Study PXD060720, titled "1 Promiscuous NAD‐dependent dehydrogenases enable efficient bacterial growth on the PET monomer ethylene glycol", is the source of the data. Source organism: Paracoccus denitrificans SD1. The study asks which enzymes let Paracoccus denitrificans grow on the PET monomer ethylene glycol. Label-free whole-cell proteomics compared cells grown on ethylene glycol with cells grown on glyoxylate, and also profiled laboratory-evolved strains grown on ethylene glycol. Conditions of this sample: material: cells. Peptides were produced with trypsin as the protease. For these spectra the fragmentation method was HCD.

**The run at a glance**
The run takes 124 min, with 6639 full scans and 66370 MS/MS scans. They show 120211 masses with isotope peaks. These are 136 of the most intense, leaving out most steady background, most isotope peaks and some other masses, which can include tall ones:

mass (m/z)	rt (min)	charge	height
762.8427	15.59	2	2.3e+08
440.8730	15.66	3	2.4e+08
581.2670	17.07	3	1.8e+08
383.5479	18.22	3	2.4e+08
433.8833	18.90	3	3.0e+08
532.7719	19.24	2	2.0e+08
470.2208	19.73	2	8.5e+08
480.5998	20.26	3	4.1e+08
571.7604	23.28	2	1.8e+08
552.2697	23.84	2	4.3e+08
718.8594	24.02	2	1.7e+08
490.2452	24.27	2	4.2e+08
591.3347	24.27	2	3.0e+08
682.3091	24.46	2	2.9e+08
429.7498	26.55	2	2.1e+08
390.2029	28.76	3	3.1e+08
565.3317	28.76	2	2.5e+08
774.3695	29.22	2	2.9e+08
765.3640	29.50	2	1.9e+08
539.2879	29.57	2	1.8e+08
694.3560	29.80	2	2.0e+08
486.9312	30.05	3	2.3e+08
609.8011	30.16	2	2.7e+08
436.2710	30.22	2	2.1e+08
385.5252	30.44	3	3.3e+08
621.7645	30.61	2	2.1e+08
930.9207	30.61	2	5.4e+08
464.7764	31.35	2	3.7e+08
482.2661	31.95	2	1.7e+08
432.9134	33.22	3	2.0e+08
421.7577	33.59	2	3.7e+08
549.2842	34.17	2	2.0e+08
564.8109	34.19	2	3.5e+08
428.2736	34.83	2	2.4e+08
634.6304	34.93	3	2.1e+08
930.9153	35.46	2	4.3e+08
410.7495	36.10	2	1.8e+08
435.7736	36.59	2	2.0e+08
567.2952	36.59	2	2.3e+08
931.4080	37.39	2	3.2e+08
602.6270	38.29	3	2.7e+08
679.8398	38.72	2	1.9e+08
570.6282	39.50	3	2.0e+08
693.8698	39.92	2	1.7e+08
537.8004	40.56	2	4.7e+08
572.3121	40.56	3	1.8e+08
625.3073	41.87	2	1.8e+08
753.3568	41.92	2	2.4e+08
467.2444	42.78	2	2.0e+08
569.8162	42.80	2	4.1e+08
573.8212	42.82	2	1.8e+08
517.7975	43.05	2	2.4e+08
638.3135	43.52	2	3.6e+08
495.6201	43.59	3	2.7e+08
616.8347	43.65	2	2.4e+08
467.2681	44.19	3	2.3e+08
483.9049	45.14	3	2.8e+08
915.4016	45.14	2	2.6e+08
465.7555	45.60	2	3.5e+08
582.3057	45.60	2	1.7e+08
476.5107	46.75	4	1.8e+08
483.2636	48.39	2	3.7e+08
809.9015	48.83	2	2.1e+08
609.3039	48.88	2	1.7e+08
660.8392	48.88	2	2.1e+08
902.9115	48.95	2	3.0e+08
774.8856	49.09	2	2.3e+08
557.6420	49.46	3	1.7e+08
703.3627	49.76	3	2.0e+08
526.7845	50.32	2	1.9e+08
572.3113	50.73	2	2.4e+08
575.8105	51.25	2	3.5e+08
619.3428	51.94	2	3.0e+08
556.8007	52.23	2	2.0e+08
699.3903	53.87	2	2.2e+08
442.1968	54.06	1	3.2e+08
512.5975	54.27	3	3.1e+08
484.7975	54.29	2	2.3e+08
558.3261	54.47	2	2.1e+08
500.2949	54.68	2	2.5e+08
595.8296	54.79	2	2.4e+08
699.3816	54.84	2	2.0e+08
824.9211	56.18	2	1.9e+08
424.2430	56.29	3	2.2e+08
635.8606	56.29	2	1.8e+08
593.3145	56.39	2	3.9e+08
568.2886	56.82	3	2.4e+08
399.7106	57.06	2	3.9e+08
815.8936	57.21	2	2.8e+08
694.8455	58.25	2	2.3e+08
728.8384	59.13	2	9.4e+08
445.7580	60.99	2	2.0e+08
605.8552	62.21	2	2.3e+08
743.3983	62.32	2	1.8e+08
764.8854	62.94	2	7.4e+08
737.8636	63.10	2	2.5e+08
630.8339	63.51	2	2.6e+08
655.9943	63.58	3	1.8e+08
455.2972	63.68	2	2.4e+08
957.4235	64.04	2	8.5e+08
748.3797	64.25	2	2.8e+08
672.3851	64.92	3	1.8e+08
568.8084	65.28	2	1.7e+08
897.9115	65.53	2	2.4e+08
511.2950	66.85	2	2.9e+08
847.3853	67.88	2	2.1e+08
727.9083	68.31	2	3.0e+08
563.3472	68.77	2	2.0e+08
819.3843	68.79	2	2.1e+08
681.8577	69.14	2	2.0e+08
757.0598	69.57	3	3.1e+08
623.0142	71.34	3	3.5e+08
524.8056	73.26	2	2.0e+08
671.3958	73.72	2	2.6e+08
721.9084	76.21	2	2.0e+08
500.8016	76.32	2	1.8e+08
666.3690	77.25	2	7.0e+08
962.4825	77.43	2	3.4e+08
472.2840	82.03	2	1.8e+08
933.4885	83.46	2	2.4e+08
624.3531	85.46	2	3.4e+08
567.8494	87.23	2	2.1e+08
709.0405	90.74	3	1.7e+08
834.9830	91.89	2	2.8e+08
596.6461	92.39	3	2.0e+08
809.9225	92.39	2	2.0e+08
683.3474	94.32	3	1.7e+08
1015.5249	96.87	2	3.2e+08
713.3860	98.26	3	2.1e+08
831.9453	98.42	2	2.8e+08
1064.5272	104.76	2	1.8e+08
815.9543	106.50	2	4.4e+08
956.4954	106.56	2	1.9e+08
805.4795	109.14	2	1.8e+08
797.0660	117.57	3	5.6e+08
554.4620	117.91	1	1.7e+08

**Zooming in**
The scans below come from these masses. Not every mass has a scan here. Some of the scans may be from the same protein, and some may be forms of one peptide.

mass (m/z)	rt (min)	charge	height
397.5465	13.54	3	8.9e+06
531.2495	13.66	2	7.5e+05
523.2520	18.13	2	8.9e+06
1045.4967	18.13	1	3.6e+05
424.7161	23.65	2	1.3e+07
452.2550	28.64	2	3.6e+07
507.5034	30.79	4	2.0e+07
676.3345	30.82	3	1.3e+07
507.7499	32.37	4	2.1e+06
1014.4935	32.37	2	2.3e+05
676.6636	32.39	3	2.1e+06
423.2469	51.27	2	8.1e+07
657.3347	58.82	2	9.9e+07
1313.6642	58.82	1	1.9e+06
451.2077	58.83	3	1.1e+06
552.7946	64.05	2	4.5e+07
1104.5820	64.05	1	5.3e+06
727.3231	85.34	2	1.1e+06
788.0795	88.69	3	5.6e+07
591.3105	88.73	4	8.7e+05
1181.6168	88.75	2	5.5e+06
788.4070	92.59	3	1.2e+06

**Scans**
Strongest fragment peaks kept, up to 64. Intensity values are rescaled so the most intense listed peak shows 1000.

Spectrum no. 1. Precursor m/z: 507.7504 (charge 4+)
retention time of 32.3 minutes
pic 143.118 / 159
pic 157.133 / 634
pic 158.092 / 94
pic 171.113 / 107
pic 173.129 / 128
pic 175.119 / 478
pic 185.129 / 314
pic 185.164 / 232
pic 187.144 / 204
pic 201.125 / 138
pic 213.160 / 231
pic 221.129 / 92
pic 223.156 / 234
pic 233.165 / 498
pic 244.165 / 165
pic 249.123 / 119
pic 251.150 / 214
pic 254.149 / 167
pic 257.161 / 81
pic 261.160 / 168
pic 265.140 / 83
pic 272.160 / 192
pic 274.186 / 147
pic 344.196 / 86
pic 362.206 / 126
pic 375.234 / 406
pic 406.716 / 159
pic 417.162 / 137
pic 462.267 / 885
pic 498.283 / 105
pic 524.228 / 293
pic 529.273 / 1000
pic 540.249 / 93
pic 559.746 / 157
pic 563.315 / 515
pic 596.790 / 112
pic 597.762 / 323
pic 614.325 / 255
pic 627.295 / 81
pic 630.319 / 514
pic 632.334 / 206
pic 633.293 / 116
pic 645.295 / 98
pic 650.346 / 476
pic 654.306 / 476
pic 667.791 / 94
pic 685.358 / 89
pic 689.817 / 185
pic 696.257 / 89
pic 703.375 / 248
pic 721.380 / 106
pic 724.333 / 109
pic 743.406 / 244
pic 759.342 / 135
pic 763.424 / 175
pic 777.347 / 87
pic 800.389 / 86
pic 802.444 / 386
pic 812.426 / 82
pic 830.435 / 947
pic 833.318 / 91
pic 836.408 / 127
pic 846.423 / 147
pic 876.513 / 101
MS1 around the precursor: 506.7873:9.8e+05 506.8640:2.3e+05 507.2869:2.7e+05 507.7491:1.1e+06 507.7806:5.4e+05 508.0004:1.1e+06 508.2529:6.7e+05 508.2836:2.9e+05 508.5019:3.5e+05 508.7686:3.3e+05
Suggested sequence: IFTLHADHEQN(deam)ASTSTVR
How sure: confident, 99%
Source protein: Citrate synthase (Pden_3716, A1B8D9)
Fragment assignments: 158.092 y1-17 | 175.119 y1 | 233.165 a2 | 257.161 y2-17 | 261.160 b2 | 274.186 y2 | 344.196 b3-18 | 362.206 b3 | 375.234 y3 | 462.267 y4 | 563.315 y5 | 596.790 b10^2 | 632.334 y6-18 | 645.295 b11-18^2 | 650.346 y6 | 654.306 b11^2 | 689.817 b12^2 | 703.375 y7-18 | 721.380 y7 | 724.333 b13-18^2 | 777.347 y14^2 | 836.408 y8

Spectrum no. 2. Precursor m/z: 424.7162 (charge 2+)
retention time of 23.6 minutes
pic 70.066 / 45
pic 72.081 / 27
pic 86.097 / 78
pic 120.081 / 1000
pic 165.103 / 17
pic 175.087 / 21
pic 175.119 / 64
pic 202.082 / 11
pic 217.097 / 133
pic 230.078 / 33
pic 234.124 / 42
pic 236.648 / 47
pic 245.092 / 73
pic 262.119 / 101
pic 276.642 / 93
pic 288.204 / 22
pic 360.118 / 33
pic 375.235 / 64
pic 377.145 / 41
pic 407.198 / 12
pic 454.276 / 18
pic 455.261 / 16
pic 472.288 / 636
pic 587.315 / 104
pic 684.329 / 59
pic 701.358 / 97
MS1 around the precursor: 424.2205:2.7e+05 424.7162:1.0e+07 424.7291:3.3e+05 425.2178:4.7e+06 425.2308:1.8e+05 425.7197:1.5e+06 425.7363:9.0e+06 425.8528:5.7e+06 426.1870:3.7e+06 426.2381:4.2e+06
Suggested sequence: NFDPR(cit)AK
How sure: leaning, 70%
Other possibilities: something else - doubtful, 30%
Source protein: Citrate synthase (Pden_3716, A1B8D9), if the peptide is right
Fragment assignments: 70.066 immonium P | 120.081 immonium F | 234.124 a2 | 236.648 y4^2 | 245.092 b2-17 | 262.119 b2 | 360.118 b3-17 | 375.235 y3 | 377.145 b3 | 454.276 y4-18 | 455.261 y4-17 | 472.288 y4 | 587.315 y5

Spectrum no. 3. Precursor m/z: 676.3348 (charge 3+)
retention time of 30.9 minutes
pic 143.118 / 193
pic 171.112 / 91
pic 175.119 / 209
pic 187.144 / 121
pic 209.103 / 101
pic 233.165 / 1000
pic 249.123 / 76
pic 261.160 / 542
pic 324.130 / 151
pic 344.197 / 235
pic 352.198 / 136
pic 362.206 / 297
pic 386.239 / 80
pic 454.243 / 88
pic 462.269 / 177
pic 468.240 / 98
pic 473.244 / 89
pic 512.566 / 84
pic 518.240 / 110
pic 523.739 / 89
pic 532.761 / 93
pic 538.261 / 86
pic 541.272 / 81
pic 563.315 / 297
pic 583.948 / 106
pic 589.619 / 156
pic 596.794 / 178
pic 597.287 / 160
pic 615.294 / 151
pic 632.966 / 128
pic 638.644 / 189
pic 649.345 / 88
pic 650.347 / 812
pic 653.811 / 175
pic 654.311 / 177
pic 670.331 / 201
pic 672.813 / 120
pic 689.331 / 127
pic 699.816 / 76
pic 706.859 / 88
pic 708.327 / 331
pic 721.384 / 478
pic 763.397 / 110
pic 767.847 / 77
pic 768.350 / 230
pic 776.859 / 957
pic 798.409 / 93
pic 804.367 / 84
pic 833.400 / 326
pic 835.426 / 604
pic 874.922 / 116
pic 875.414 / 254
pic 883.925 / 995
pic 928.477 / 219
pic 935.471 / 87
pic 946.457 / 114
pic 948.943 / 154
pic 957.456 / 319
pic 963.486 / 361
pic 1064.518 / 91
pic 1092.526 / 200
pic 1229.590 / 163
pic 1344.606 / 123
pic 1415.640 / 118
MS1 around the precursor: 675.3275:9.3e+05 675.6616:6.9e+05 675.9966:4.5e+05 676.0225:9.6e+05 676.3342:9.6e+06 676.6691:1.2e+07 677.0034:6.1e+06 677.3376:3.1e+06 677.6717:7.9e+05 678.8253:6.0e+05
Against scan 1, the neutral mass is about 0.99 Da lighter. The peaks in common include scan 1's b2, b3, b10^2, y1, y4, y5, y6 and y7. Moved by the same mass, divided by the ion's charge: that scan's b11^2 to 653.811, b12^2 to 689.331, y8 to 835.426, y14^2 to 776.859.
Suggested sequence: IFTLHADHEQNASTSTVR
How sure: confident, 99%
Source protein: Citrate synthase (Pden_3716, A1B8D9)
Fragment assignments: 175.119 y1 | 209.103 internal-HA | 233.165 a2 | 249.123 internal-FT | 261.160 b2 | 324.130 internal-HAD | 344.197 b3-18 | 352.198 internal-TLH | 362.206 b3 | 462.269 y4 | 468.240 b8^2 | 473.244 y9-18^2 | 532.761 b9^2 | 538.261 y10-17^2 | 563.315 y5 | 589.619 y16^3 | 596.794 b10^2 | 615.294 y11^2 | 638.644 y17^3 | 650.347 y6 | 653.811 b11^2 | 654.311 b11^2+i | 670.331 precursor-18^3 | 672.813 y12^2 | 689.331 b12^2 | 699.816 y13-17^2 | 708.327 y13^2 | 721.384 y7 | 767.847 y14-18^2 | 768.350 y14-17^2 | 776.859 y14^2 | 798.409 b7 | 833.400 y15^2 | 835.426 y8 | 874.922 y16-18^2 | 875.414 y16-17^2 | 883.925 y16^2 | 935.471 b8 | 946.457 y9-17 | 948.943 y17-17^2 | 957.456 y17^2 | 963.486 y9 | 1064.518 b9 | 1092.526 y10 | 1229.590 y11 | 1344.606 y12 | 1415.640 y13

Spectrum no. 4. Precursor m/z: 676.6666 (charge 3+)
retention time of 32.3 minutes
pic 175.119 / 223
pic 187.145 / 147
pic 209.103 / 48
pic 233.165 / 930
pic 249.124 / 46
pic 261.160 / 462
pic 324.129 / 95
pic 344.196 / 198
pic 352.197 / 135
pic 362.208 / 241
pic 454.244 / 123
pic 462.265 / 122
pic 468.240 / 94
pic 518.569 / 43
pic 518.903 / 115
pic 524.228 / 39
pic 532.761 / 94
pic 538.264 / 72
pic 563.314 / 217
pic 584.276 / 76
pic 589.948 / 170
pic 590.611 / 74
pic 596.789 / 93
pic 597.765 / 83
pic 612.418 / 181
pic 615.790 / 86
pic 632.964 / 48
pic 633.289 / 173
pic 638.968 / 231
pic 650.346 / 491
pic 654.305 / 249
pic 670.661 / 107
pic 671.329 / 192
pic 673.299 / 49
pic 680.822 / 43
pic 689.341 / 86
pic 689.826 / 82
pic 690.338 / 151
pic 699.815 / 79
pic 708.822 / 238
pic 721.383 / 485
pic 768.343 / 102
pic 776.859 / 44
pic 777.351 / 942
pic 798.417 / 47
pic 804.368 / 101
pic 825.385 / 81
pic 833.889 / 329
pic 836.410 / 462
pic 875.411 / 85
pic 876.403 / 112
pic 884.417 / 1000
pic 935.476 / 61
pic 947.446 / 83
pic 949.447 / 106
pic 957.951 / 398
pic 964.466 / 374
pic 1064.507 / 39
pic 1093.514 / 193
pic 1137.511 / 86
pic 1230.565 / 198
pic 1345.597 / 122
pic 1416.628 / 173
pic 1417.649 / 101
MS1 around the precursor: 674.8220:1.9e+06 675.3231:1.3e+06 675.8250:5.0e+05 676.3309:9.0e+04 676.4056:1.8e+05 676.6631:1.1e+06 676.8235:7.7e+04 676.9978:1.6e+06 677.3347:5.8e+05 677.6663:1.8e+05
Same neutral mass as scan 1, in a different charge state and at about the same time. Shared peaks include scan 1's b12^2, y1, y4, y5, y6, y7, y8 and y14^2.
Suggested sequence: IFTLHADHEQN(deam)ASTSTVR
How sure: confident, 99%
Source protein: Citrate synthase (Pden_3716, A1B8D9)
Fragment assignments: 175.119 y1 | 209.103 internal-HA | 233.165 a2 | 249.124 internal-FT | 261.160 b2 | 324.129 internal-HAD | 344.196 b3-18 | 352.197 internal-TLH | 362.208 b3 | 462.265 y4 | 468.240 b8^2 | 532.761 b9^2 | 563.314 y5 | 589.948 y16^3 | 596.789 b10^2 | 615.790 y11^2 | 638.968 y17^3 | 650.346 y6 | 654.305 b11^2 | 670.661 precursor-18^3 | 673.299 y12^2 | 680.822 b12-18^2 | 689.826 b12^2 | 699.815 y13-18^2 | 708.822 y13^2 | 721.383 y7 | 768.343 y14-18^2 | 777.351 y14^2 | 798.417 b7 | 825.385 y15-17^2 | 833.889 y15^2 | 836.410 y8 | 875.411 y16-18^2 | 884.417 y16^2 | 935.476 b8 | 947.446 y9-17 | 949.447 y17-17^2 | 957.951 y17^2 | 964.466 y9 | 1064.507 b9 | 1093.514 y10 | 1230.565 y11 | 1345.597 y12 | 1416.628 y13

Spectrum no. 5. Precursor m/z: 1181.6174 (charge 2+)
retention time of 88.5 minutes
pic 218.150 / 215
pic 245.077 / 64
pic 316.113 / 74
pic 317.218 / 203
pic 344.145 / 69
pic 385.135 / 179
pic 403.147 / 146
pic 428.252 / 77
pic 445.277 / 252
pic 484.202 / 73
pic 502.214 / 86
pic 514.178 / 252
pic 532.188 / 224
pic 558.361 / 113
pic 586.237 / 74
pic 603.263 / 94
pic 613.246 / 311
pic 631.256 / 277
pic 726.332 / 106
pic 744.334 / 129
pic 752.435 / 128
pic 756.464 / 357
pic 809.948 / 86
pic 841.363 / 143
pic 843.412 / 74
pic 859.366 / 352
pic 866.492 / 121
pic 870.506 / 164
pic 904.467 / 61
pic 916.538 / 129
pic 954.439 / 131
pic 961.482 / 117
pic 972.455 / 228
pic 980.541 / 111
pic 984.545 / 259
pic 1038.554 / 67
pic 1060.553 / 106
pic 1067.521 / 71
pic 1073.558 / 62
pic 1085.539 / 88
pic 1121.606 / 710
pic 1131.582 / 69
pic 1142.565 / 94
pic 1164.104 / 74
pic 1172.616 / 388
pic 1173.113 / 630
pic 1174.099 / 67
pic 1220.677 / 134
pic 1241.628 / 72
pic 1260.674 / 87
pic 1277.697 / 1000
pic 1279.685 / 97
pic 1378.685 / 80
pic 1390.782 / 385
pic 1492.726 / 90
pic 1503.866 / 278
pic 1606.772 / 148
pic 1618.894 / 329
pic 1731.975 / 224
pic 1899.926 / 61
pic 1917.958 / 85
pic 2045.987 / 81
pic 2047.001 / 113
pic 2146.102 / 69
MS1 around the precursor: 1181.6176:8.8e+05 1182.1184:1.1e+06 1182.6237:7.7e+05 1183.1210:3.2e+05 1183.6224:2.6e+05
Suggested sequence: ESADEVLDLLGVHNNPTLQVAK
How sure: confident, 99%
Source protein: Citrate synthase (Pden_3716, A1B8D9)
Fragment assignments: 218.150 y2 | 245.077 internal-DE | 316.113 internal-ADE | 317.218 y3 | 344.145 internal-DEV | 385.135 b4-18 | 403.147 b4 | 428.252 y4-17 | 445.277 y4 | 514.178 b5-18 | 532.188 b5 | 558.361 y5 | 603.263 a6 | 613.246 b6-18 | 631.256 b6 | 726.332 b7-18 | 744.334 b7 | 752.435 y14^2 | 756.464 y7 | 809.948 y15^2 | 841.363 b8-18 | 843.412 b16-18^2 | 859.366 b8 | 866.492 y16^2 | 870.506 y8 | 954.439 b9-18 | 972.455 b9 | 980.541 y18^2 | 984.545 y9 | 1067.521 b10-18 | 1085.539 b10 | 1121.606 y10 | 1142.565 b11 | 1172.616 precursor-18^2 | 1173.113 precursor-17^2 | 1220.677 y11 | 1241.628 b12 | 1260.674 y12-17 | 1277.697 y12 | 1378.685 b13 | 1390.782 y13 | 1492.726 b14 | 1503.866 y14 | 1606.772 b15 | 1618.894 y15 | 1731.975 y16 | 1899.926 b18-18 | 1917.958 b18

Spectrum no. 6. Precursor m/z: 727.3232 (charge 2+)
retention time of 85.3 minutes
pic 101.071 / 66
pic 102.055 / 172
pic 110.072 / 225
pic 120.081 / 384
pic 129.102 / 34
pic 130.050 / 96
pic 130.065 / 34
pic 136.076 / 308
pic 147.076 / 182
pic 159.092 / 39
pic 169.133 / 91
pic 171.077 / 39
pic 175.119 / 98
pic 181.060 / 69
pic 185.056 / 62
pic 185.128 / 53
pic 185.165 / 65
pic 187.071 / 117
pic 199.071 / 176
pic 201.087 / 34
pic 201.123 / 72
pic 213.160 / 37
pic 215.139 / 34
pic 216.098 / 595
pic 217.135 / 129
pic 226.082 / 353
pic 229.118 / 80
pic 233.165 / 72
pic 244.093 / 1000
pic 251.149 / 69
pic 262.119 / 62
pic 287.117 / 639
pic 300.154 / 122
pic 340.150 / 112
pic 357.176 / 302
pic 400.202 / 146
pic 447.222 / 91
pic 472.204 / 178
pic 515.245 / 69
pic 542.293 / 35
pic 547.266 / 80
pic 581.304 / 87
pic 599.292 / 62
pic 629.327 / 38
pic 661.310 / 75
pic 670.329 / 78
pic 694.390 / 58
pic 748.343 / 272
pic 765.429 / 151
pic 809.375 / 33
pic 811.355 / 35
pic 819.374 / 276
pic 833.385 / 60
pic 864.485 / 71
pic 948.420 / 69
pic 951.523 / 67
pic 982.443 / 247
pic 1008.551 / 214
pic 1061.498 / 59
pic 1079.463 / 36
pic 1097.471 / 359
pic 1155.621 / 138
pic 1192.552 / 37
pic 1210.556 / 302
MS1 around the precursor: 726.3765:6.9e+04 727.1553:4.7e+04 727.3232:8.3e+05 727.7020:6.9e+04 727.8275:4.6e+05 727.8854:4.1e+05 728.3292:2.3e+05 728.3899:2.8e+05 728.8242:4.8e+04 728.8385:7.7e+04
Suggested sequence: NELDYASNFLHM
How sure: confident, 99%
Source protein: Citrate synthase (Pden_3716, A1B8D9)
Fragment assignments: 102.055 immonium E | 110.072 immonium H | 120.081 immonium F | 136.076 immonium Y | 201.123 internal-LD-28 | 216.098 a2 | 226.082 b2-18 | 229.118 internal-LD | 244.093 b2 | 251.149 internal-LH | 262.119 internal-NF | 287.117 y2 | 340.150 b3-17 | 357.176 b3 | 400.202 y3 | 472.204 b4 | 547.266 y4 | 661.310 y5 | 748.343 y6 | 819.374 y7 | 982.443 y8 | 1079.463 y9-18 | 1097.471 y9 | 1192.552 y10-18 | 1210.556 y10

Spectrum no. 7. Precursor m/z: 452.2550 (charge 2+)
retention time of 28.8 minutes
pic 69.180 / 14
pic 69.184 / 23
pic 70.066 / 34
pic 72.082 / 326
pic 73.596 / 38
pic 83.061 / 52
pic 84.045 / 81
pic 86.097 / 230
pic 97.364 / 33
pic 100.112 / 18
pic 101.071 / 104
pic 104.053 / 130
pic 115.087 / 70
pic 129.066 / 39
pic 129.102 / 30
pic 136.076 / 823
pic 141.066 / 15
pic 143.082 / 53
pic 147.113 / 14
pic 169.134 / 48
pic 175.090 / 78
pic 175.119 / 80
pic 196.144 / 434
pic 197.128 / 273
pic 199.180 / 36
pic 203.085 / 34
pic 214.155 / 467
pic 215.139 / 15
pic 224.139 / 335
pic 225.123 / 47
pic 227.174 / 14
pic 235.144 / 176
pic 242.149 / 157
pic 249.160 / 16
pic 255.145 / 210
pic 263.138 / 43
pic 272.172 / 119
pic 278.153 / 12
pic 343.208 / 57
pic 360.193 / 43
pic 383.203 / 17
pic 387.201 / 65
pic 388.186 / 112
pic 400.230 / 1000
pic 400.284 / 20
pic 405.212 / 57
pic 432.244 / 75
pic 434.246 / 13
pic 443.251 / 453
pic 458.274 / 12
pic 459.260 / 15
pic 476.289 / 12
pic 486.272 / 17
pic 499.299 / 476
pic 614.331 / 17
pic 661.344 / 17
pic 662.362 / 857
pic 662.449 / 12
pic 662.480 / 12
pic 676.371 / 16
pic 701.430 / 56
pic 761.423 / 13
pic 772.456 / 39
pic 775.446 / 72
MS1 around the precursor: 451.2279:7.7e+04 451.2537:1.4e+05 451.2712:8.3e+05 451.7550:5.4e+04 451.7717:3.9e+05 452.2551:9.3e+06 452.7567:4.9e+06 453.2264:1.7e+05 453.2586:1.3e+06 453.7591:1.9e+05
Suggested sequence: QLYVGAPR
How sure: confident, 99%
Source protein: Citrate synthase (Pden_3716, A1B8D9)
Fragment assignments: 70.066 immonium P | 72.082 immonium V | 84.045 immonium Q-17 | 86.097 immonium L/I | 101.071 a1 | 129.066 internal-GA | 136.076 immonium Y | 175.119 y1 | 214.155 a2 | 224.139 b2-18 | 225.123 b2-17 | 235.144 internal-YV-28 | 242.149 b2 | 255.145 y2-17 | 263.138 internal-YV | 272.172 y2 | 343.208 y3 | 383.203 y4-17 | 387.201 b3-18 | 388.186 b3-17 | 400.230 y4 | 405.212 b3 | 443.251 precursor-18^2 | 486.272 b4-18 | 499.299 y5 | 614.331 b6-18 | 662.362 y6 | 775.446 y7

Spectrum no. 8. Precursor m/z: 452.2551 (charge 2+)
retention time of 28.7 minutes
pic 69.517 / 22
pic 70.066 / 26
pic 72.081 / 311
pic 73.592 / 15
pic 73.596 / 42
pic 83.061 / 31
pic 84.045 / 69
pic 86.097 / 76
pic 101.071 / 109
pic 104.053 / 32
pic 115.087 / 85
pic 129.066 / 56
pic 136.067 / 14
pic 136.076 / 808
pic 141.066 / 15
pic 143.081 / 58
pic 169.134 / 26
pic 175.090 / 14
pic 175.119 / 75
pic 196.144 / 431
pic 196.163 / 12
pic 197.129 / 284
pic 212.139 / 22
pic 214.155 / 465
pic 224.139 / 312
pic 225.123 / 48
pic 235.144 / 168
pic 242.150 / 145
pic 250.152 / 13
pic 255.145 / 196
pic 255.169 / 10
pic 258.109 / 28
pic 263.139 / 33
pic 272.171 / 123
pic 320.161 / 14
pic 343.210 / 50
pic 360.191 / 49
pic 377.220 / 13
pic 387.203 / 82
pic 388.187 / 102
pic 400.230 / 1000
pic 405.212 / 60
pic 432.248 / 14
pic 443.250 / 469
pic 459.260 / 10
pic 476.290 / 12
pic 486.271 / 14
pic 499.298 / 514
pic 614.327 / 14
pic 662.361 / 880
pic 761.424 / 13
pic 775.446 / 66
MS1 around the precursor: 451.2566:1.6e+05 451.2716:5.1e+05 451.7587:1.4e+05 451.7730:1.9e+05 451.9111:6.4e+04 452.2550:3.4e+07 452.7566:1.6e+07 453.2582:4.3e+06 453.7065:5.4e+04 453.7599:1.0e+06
Same precursor as scan 7 and at about the same time. Shared peaks include scan 7's b3, y1, y2, y3, y4, y5, y6 and y7.
Suggested sequence: QLYVGAPR
How sure: confident, 99%
Source protein: Citrate synthase (Pden_3716, A1B8D9)
Fragment assignments: 70.066 immonium P | 72.081 immonium V | 84.045 immonium Q-17 | 86.097 immonium L/I | 101.071 a1 | 129.066 internal-GA | 136.076 immonium Y | 175.119 y1 | 214.155 a2 | 224.139 b2-18 | 225.123 b2-17 | 235.144 internal-YV-28 | 242.150 b2 | 250.152 y5^2 | 255.145 y2-17 | 263.139 internal-YV | 272.171 y2 | 320.161 internal-YVG | 343.210 y3 | 377.220 a3 | 387.203 b3-18 | 388.187 b3-17 | 400.230 y4 | 405.212 b3 | 443.250 precursor-18^2 | 486.271 b4-18 | 499.298 y5 | 614.327 b6-18 | 662.361 y6 | 775.446 y7

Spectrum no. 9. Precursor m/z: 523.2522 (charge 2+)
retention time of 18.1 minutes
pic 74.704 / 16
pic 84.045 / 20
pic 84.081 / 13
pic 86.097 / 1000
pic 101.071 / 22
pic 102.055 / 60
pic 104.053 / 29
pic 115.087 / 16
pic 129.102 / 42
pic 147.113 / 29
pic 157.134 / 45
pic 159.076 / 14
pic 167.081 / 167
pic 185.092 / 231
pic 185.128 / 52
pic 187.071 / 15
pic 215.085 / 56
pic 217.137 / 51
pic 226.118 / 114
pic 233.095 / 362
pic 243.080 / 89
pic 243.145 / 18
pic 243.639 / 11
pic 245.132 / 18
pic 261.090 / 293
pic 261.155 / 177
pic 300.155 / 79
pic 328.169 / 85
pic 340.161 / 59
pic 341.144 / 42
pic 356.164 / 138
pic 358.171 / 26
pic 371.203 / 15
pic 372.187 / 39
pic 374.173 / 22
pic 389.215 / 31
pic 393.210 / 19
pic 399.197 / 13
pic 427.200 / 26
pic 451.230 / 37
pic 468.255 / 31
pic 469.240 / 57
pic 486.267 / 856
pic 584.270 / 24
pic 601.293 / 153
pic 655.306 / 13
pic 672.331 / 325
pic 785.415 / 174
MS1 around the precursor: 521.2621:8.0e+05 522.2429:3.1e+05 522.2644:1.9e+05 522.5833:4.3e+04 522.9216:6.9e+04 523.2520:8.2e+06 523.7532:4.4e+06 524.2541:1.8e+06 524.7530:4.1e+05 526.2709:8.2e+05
Suggested sequence: EMIADPQNK
How sure: confident, 99%
Source protein: Citrate synthase (Pden_3716, A1B8D9)
Fragment assignments: 84.045 immonium E-18 | 84.081 immonium K-17 | 86.097 immonium L/I | 101.071 immonium Q | 102.055 a1 | 104.053 immonium M | 129.102 y1-18 | 147.113 y1 | 157.134 internal-IA-28 | 159.076 internal-AD-28 | 185.128 internal-IA | 187.071 internal-AD | 217.137 internal-MI-28 | 226.118 internal-PQ | 233.095 a2 | 243.080 b2-18 | 243.145 y2-18 | 243.639 y4^2 | 245.132 internal-MI | 261.090 b2 | 261.155 y2 | 300.155 internal-IAD | 340.161 internal-PQN | 341.144 internal-DPQ | 356.164 b3-18 | 371.203 y3-18 | 372.187 y3-17 | 374.173 b3 | 389.215 y3 | 393.210 y7^2 | 427.200 b4-18 | 468.255 y4-18 | 469.240 y4-17 | 486.267 y4 | 584.270 y5-17 | 601.293 y5 | 655.306 y6-17 | 672.331 y6 | 785.415 y7

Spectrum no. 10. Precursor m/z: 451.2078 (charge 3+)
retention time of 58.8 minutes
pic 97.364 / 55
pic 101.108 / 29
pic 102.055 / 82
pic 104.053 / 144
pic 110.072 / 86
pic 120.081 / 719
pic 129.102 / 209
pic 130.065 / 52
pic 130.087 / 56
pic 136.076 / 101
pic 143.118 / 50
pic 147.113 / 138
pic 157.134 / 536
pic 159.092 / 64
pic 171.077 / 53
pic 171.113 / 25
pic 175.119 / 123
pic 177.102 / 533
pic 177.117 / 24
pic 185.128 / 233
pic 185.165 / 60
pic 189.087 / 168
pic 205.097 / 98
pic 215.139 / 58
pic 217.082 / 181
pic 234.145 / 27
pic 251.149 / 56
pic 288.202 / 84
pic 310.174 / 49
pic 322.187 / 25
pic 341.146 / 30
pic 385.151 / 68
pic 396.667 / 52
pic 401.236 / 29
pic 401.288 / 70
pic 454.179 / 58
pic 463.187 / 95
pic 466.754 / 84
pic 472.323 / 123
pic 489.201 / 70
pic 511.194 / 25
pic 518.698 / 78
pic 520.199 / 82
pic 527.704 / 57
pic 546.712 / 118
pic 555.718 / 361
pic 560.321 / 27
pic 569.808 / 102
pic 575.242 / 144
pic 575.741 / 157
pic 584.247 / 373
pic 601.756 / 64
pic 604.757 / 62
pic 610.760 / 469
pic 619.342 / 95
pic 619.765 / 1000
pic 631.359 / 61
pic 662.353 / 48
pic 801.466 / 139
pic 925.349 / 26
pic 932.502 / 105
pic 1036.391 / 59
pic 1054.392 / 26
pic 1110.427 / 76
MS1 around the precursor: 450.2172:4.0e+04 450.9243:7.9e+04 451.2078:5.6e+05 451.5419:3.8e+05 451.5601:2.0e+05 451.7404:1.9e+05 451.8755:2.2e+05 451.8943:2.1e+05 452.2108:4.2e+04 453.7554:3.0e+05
Suggested sequence: IALEDEYFVSK + a calcium ion in place of two protons (+37.947 Da) (site open)
How sure: fairly confident, 90%
Source protein: Citrate synthase (Pden_3716, A1B8D9)
Fragment assignments: 101.108 immonium K | 102.055 immonium E | 120.081 immonium F | 129.102 y1-18 | 130.087 y1-17 | 136.076 immonium Y | 147.113 y1 | 157.134 a2 | 185.128 b2 | 234.145 y2 | 396.667 y6-18^2 | 454.179 y7-18^2 | 463.187 y7^2 | 518.698 y8-18^2 | 527.704 y8^2 | 575.242 y9-18^2 | 575.741 y9-17^2 | 584.247 y9^2 | 610.760 y10-18^2 | 619.765 y10^2 | 925.349 y7 | 1036.391 y8-18 | 1054.392 y8

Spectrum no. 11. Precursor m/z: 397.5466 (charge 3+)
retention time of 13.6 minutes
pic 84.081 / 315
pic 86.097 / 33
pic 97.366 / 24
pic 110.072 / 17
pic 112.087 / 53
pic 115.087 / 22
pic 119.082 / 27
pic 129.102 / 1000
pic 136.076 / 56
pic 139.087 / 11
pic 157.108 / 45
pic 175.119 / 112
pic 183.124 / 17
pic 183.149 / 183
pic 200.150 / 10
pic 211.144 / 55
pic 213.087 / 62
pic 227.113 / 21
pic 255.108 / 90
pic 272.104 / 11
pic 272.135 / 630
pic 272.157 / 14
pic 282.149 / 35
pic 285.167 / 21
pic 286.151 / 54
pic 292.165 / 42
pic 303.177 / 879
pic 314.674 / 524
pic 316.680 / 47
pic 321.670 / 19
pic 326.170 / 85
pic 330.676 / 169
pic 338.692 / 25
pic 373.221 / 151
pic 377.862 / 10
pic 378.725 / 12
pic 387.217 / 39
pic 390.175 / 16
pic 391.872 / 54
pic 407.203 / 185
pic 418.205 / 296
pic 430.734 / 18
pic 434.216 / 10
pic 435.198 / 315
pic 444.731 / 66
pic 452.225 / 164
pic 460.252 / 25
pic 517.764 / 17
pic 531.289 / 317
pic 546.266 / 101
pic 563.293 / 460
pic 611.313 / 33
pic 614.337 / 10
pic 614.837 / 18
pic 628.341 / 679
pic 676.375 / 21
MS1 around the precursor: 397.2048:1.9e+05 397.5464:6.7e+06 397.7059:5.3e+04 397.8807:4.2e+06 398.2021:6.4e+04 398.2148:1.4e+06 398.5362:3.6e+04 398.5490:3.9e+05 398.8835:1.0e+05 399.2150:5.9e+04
Suggested sequence: RDYKPLDQR
How sure: confident, 99%
Source protein: Citrate synthase (Pden_3716, A1B8D9)
Fragment assignments: 84.081 immonium K-17 | 86.097 immonium L/I | 112.087 immonium R-17 | 136.076 immonium Y | 157.108 y1-18 | 175.119 y1 | 183.149 internal-PL-28 | 211.144 internal-PL | 255.108 b2-17 | 272.135 b2 | 282.149 b4^2 | 285.167 y2-18 | 286.151 y2-17 | 292.165 internal-YK | 303.177 y2 | 314.674 y5^2 | 321.670 b5-18^2 | 326.170 internal-PLD | 330.676 b5^2 | 378.725 y6^2 | 387.217 b6^2 | 391.872 precursor-17^3 | 407.203 a3 | 418.205 y3 | 435.198 b3 | 444.731 b7^2 | 460.252 y7^2 | 517.764 y8^2 | 531.289 y4 | 546.266 b4-17 | 563.293 b4 | 611.313 y5-17 | 628.341 y5

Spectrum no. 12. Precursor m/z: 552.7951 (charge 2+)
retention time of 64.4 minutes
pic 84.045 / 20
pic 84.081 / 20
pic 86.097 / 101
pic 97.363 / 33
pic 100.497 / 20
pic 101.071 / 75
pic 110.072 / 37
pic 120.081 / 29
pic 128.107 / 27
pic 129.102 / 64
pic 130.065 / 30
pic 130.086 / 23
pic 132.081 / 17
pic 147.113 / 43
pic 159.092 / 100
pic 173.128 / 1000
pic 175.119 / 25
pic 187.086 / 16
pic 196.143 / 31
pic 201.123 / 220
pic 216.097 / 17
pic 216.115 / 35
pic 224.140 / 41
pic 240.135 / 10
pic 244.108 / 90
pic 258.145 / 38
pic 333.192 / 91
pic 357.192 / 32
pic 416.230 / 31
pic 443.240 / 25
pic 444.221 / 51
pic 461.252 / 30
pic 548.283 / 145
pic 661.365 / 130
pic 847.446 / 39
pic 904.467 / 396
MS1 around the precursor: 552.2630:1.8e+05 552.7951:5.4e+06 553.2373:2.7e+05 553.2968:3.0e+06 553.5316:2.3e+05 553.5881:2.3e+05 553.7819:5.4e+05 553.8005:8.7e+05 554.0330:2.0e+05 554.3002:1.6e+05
Suggested sequence: TVGWISQWK
How sure: confident, 99%
Source protein: Citrate synthase (Pden_3716, A1B8D9)
Fragment assignments: 84.045 immonium Q-17 | 84.081 immonium K-17 | 86.097 immonium L/I | 101.071 immonium Q | 129.102 y1-18 | 130.086 y1-17 | 147.113 y1 | 159.092 immonium W | 173.128 a2 | 201.123 b2 | 216.097 internal-SQ | 216.115 internal-GW-28 | 240.135 b3-18 | 244.108 internal-GW | 258.145 b3 | 333.192 y2 | 357.192 internal-GWI | 416.230 a4 | 443.240 y3-18 | 444.221 b4 | 461.252 y3 | 548.283 y4 | 661.365 y5 | 847.446 y6 | 904.467 y7

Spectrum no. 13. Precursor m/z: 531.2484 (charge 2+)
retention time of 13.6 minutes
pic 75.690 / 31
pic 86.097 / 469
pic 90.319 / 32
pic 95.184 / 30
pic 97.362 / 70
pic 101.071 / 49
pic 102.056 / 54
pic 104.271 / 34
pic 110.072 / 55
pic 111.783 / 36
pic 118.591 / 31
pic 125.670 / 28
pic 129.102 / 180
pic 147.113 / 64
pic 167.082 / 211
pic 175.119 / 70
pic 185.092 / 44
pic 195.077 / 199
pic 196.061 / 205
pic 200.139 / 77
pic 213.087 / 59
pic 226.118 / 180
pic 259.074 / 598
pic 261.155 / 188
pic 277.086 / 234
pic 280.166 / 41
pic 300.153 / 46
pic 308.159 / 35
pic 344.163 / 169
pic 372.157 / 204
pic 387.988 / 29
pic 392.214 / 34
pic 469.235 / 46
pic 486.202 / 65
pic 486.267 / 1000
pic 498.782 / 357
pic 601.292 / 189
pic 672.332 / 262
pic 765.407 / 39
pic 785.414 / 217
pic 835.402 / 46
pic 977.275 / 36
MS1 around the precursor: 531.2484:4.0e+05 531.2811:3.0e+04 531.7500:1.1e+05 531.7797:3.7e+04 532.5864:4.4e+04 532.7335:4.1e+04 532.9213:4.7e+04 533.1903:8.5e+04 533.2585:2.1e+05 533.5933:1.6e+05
Relative to scan 9, the neutral mass is about 15.99 Da heavier. Recurring here: scan 9's y1, y2, y4, y5, y6 and y7. Shifted by that mass: scan 9's b2 to 277.086.
Suggested sequence: EM(ox)IADPQNK
How sure: confident, 99%
Source protein: Citrate synthase (Pden_3716, A1B8D9)
Fragment assignments: 86.097 immonium L/I | 101.071 immonium Q | 102.056 a1 | 129.102 y1-18 | 147.113 y1 | 213.087 b2-64 | 226.118 internal-PQ | 259.074 b2-18 | 261.155 y2 | 277.086 b2 | 300.153 internal-IAD | 372.157 b3-18 | 469.235 y4-17 | 486.267 y4 | 601.292 y5 | 672.332 y6 | 785.414 y7

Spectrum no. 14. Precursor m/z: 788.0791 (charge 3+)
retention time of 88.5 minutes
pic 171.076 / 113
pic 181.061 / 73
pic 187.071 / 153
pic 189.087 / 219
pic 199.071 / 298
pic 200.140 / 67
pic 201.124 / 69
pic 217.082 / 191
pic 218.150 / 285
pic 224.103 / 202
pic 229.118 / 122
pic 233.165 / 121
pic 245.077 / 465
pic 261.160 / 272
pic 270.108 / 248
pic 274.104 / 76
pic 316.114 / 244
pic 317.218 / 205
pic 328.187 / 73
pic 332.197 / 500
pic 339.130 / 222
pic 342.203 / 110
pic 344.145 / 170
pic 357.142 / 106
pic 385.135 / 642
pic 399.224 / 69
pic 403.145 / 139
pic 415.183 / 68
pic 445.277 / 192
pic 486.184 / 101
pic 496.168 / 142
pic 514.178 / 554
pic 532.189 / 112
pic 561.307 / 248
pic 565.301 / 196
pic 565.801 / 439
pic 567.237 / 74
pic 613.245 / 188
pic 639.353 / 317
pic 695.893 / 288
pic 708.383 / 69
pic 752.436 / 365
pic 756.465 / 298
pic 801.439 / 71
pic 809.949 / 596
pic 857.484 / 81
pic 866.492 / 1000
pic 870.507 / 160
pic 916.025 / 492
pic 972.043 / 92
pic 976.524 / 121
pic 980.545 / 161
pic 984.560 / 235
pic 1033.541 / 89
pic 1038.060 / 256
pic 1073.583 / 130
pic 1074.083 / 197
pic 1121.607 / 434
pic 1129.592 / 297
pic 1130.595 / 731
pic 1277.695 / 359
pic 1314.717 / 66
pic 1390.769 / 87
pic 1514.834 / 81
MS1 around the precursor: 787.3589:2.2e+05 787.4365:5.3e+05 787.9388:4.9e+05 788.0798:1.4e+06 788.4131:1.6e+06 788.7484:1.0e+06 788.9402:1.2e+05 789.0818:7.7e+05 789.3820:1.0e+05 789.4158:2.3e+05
The same neutral mass as scan 5, at another charge and at about the same time. The peaks in common include that scan's y8, y10, y12, y13, y14^2, y15^2, y16^2 and y18^2.
Suggested sequence: ESADEVLDLLGVHNNPTLQVAK
How sure: confident, 99%
Source protein: Citrate synthase (Pden_3716, A1B8D9)
Fragment assignments: 187.071 internal-AD | 189.087 a2 | 199.071 b2-18 | 200.140 y2-18 | 201.124 y2-17 | 217.082 b2 | 218.150 y2 | 229.118 internal-EV | 245.077 internal-DE | 270.108 b3-18 | 274.104 internal-SAD | 316.114 internal-ADE | 317.218 y3 | 328.187 internal-VLD | 342.203 internal-EVL | 344.145 internal-DEV | 385.135 b4-18 | 399.224 internal-DLLG | 403.145 b4 | 415.183 internal-ADEV | 445.277 y4 | 514.178 b5-18 | 532.189 b5 | 561.307 y10^2 | 613.245 b6-18 | 639.353 y12^2 | 695.893 y13^2 | 752.436 y14^2 | 756.465 y7 | 801.439 y15-17^2 | 809.949 y15^2 | 857.484 y16-18^2 | 866.492 y16^2 | 870.507 y8 | 916.025 y17^2 | 972.043 y18-17^2 | 980.545 y18^2 | 1038.060 y19^2 | 1073.583 y20^2 | 1074.083 y20^2+i | 1121.607 y10 | 1277.695 y12 | 1390.769 y13

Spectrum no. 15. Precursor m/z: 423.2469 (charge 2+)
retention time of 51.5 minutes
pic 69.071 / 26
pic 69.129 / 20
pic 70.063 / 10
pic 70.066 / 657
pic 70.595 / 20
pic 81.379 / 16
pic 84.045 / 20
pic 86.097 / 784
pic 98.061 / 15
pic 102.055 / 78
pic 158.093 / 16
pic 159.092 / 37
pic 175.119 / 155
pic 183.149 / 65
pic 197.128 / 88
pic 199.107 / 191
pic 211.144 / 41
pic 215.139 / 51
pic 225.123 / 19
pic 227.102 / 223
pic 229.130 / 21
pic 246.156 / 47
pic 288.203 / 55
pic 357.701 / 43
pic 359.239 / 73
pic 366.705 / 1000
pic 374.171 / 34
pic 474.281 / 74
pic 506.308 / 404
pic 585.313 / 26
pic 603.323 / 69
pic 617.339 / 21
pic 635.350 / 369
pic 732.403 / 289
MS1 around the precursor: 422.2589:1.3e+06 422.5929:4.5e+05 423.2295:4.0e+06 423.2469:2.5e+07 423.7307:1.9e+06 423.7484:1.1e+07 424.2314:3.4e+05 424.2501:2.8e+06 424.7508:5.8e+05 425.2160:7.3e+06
Suggested sequence: IPEFLAR
How sure: leaning, 70%
Other possibilities: IPEFIAR - doubtful, 30%
Mass alone cannot separate the I and L versions.
Source protein: Citrate synthase (Pden_3716, A1B8D9)
Fragment assignments (best match): 70.066 immonium P | 84.045 immonium E-18 | 86.097 immonium L/I | 102.055 immonium E | 158.093 y1-17 | 175.119 y1 | 183.149 a2 | 199.107 internal-PE-28 | 211.144 b2 | 227.102 internal-PE | 229.130 y2-17 | 246.156 y2 | 357.701 y6-18^2 | 359.239 y3 | 366.705 y6^2 | 374.171 internal-PEF | 506.308 y4 | 617.339 y5-18 | 635.350 y5 | 732.403 y6

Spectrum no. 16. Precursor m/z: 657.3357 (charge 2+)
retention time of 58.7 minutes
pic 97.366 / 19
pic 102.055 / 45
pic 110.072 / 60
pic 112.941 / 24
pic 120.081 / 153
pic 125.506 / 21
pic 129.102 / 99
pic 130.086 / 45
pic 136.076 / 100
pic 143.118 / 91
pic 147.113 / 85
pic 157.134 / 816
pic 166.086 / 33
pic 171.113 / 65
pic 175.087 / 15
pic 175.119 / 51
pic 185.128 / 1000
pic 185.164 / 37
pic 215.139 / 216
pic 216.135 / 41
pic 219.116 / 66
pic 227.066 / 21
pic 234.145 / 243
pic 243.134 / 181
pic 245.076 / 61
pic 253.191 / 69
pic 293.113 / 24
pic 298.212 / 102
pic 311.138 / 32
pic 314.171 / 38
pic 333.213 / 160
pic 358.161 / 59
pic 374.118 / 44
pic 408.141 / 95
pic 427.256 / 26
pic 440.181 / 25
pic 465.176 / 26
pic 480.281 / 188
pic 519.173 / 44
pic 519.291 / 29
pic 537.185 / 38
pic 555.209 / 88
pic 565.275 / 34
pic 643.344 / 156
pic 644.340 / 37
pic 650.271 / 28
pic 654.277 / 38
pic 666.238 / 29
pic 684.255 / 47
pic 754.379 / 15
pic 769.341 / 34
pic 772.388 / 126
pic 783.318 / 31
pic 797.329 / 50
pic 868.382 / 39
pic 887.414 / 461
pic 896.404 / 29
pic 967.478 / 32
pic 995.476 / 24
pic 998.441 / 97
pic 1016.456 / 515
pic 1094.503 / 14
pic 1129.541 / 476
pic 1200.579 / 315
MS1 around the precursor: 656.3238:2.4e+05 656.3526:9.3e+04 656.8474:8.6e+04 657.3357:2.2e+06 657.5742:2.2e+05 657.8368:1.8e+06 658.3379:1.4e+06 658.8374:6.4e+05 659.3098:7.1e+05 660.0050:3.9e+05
Compared with scan 10, the neutral mass is about 37.94 Da lighter. Recurring here: that scan's b2, y1 and y2. Shifted by that mass, divided by the ion's charge: scan 10's y7 to 887.414, y8 to 1016.456, y9^2 to 565.275.
Suggested sequence: IALEDEYFVSK
How sure: confident, 99%
Source protein: Citrate synthase (Pden_3716, A1B8D9)
Fragment assignments: 102.055 immonium E | 120.081 immonium F | 129.102 y1-18 | 130.086 y1-17 | 136.076 immonium Y | 147.113 y1 | 157.134 a2 | 185.128 b2 | 215.139 internal-LE-28 | 216.135 y2-18 | 227.066 internal-ED-18 | 234.145 y2 | 243.134 internal-LE | 245.076 internal-ED | 293.113 internal-EY | 298.212 b3 | 311.138 internal-YF | 314.171 internal-ALE | 333.213 y3 | 358.161 internal-LED | 374.118 internal-EDE | 408.141 internal-DEY | 427.256 b4 | 440.181 internal-EYF | 480.281 y4 | 537.185 internal-EDEY | 555.209 internal-DEYF | 565.275 y9^2 | 643.344 y5 | 754.379 y6-18 | 772.388 y6 | 887.414 y7 | 998.441 y8-18 | 1016.456 y8 | 1129.541 y9 | 1200.579 y10

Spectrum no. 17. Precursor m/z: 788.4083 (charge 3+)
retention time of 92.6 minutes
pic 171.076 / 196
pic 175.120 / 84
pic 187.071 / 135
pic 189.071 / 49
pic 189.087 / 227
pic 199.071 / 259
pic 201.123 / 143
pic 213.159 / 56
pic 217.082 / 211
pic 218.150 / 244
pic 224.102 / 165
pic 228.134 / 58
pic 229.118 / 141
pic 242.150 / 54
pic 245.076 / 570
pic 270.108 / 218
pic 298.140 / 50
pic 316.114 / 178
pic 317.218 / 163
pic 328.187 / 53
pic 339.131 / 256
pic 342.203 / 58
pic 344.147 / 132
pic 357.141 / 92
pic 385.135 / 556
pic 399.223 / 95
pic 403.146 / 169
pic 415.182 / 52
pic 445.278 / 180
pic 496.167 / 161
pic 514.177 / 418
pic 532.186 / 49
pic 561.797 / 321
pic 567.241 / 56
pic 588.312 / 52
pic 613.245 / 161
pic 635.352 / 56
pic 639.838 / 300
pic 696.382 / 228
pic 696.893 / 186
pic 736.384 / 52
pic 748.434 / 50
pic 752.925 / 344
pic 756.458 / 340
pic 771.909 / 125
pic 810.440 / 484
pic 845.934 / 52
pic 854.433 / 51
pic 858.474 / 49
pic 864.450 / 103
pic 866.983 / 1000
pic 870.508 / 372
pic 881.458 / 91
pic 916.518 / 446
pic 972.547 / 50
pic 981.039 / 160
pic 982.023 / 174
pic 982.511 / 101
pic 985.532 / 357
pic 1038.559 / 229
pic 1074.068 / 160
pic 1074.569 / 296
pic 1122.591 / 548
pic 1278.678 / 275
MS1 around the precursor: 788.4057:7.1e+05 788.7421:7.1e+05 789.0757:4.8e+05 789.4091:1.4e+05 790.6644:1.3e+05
Relative to scan 5, the neutral mass is about 0.98 Da heavier. Recurring here: scan 5's b4, b5, y2, y3, y4, y7 and y8. Moved by the same mass, divided by the ion's charge: that scan's y9 to 985.532, y10 to 1122.591, y12 to 1278.678, y14^2 to 752.925, y15^2 to 810.440.
Suggested sequence: ESADEVLDLLGVHN(deam)NPTLQVAK
How sure: fairly confident, 95%
Other possibilities: ESADEVLDLLGVHNN(deam)PTLQVAK - doubtful, 5%
The peaks do not settle the modification site.
Source protein: Citrate synthase (Pden_3716, A1B8D9)
Fragment assignments (best match): 187.071 internal-AD | 189.087 a2 | 199.071 b2-18 | 201.123 y2-17 | 213.159 internal-VL | 217.082 b2 | 218.150 y2 | 228.134 internal-QV | 229.118 internal-EV | 242.150 internal-LQ | 245.076 internal-DE | 270.108 b3-18 | 316.114 internal-ADE | 317.218 y3 | 328.187 internal-VLD | 342.203 internal-EVL | 344.147 internal-DEV | 385.135 b4-18 | 399.223 internal-DLLG | 403.146 b4 | 415.182 internal-ADEV | 445.278 y4 | 514.177 b5-18 | 532.186 b5 | 561.797 y10^2 | 613.245 b6-18 | 639.838 y12^2 | 696.382 y13^2 | 752.925 y14^2 | 756.458 y7 | 810.440 y15^2 | 858.474 y16-17^2 | 866.983 y16^2 | 870.508 y8 | 916.518 y17^2 | 981.039 y18^2 | 985.532 y9 | 1038.559 y19^2 | 1074.068 y20^2 | 1074.569 y20^2+i | 1122.591 y10 | 1278.678 y12

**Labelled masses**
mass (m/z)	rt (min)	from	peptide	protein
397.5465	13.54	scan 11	RDYKPLDQR	Citrate synthase (A1B8D9)
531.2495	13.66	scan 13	EM(ox)IADPQNK	Citrate synthase (A1B8D9)
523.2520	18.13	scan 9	EMIADPQNK	Citrate synthase (A1B8D9)
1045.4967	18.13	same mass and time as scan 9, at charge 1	EMIADPQNK	Citrate synthase (A1B8D9)
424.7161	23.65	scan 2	NFDPR(cit)AK (uncertain)	Citrate synthase (A1B8D9), if the peptide is right
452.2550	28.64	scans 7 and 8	QLYVGAPR	Citrate synthase (A1B8D9)
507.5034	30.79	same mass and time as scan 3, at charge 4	IFTLHADHEQNASTSTVR	Citrate synthase (A1B8D9)
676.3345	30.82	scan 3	IFTLHADHEQNASTSTVR	Citrate synthase (A1B8D9)
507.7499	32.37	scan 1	IFTLHADHEQN(deam)ASTSTVR	Citrate synthase (A1B8D9)
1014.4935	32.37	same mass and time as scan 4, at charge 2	IFTLHADHEQN(deam)ASTSTVR	Citrate synthase (A1B8D9)
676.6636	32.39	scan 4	IFTLHADHEQN(deam)ASTSTVR	Citrate synthase (A1B8D9)
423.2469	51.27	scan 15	IPEFLAR (I or L uncertain)	Citrate synthase (A1B8D9)
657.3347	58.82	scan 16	IALEDEYFVSK	Citrate synthase (A1B8D9)
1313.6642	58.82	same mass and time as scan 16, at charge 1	IALEDEYFVSK	Citrate synthase (A1B8D9)
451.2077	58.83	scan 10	IALEDEYFVSK plus a calcium ion in place of two protons (+37.947 Da), site not determined	Citrate synthase (A1B8D9)
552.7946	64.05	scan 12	TVGWISQWK	Citrate synthase (A1B8D9)
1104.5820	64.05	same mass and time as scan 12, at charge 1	TVGWISQWK	Citrate synthase (A1B8D9)
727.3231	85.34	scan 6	NELDYASNFLHM	Citrate synthase (A1B8D9)
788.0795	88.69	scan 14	ESADEVLDLLGVHNNPTLQVAK	Citrate synthase (A1B8D9)
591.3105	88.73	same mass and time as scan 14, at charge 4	ESADEVLDLLGVHNNPTLQVAK	Citrate synthase (A1B8D9)
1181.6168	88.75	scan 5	ESADEVLDLLGVHNNPTLQVAK	Citrate synthase (A1B8D9)
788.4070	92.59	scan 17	ESADEVLDLLGVHN(deam)NPTLQVAK (site uncertain)	Citrate synthase (A1B8D9)

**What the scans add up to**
- Scans 1, 3, 4, 5, 6, 7, 8, 9, 10, 11, 12, 13, 14, 15, 16 and 17: 9 peptides of Citrate synthase (Pden_3716, A1B8D9). These scans cover residues 191-202, 224-241, 286-292, 322-343, 348-358, 391-408 and 414-430 of its 430 residues. Scan 2 may belong here too.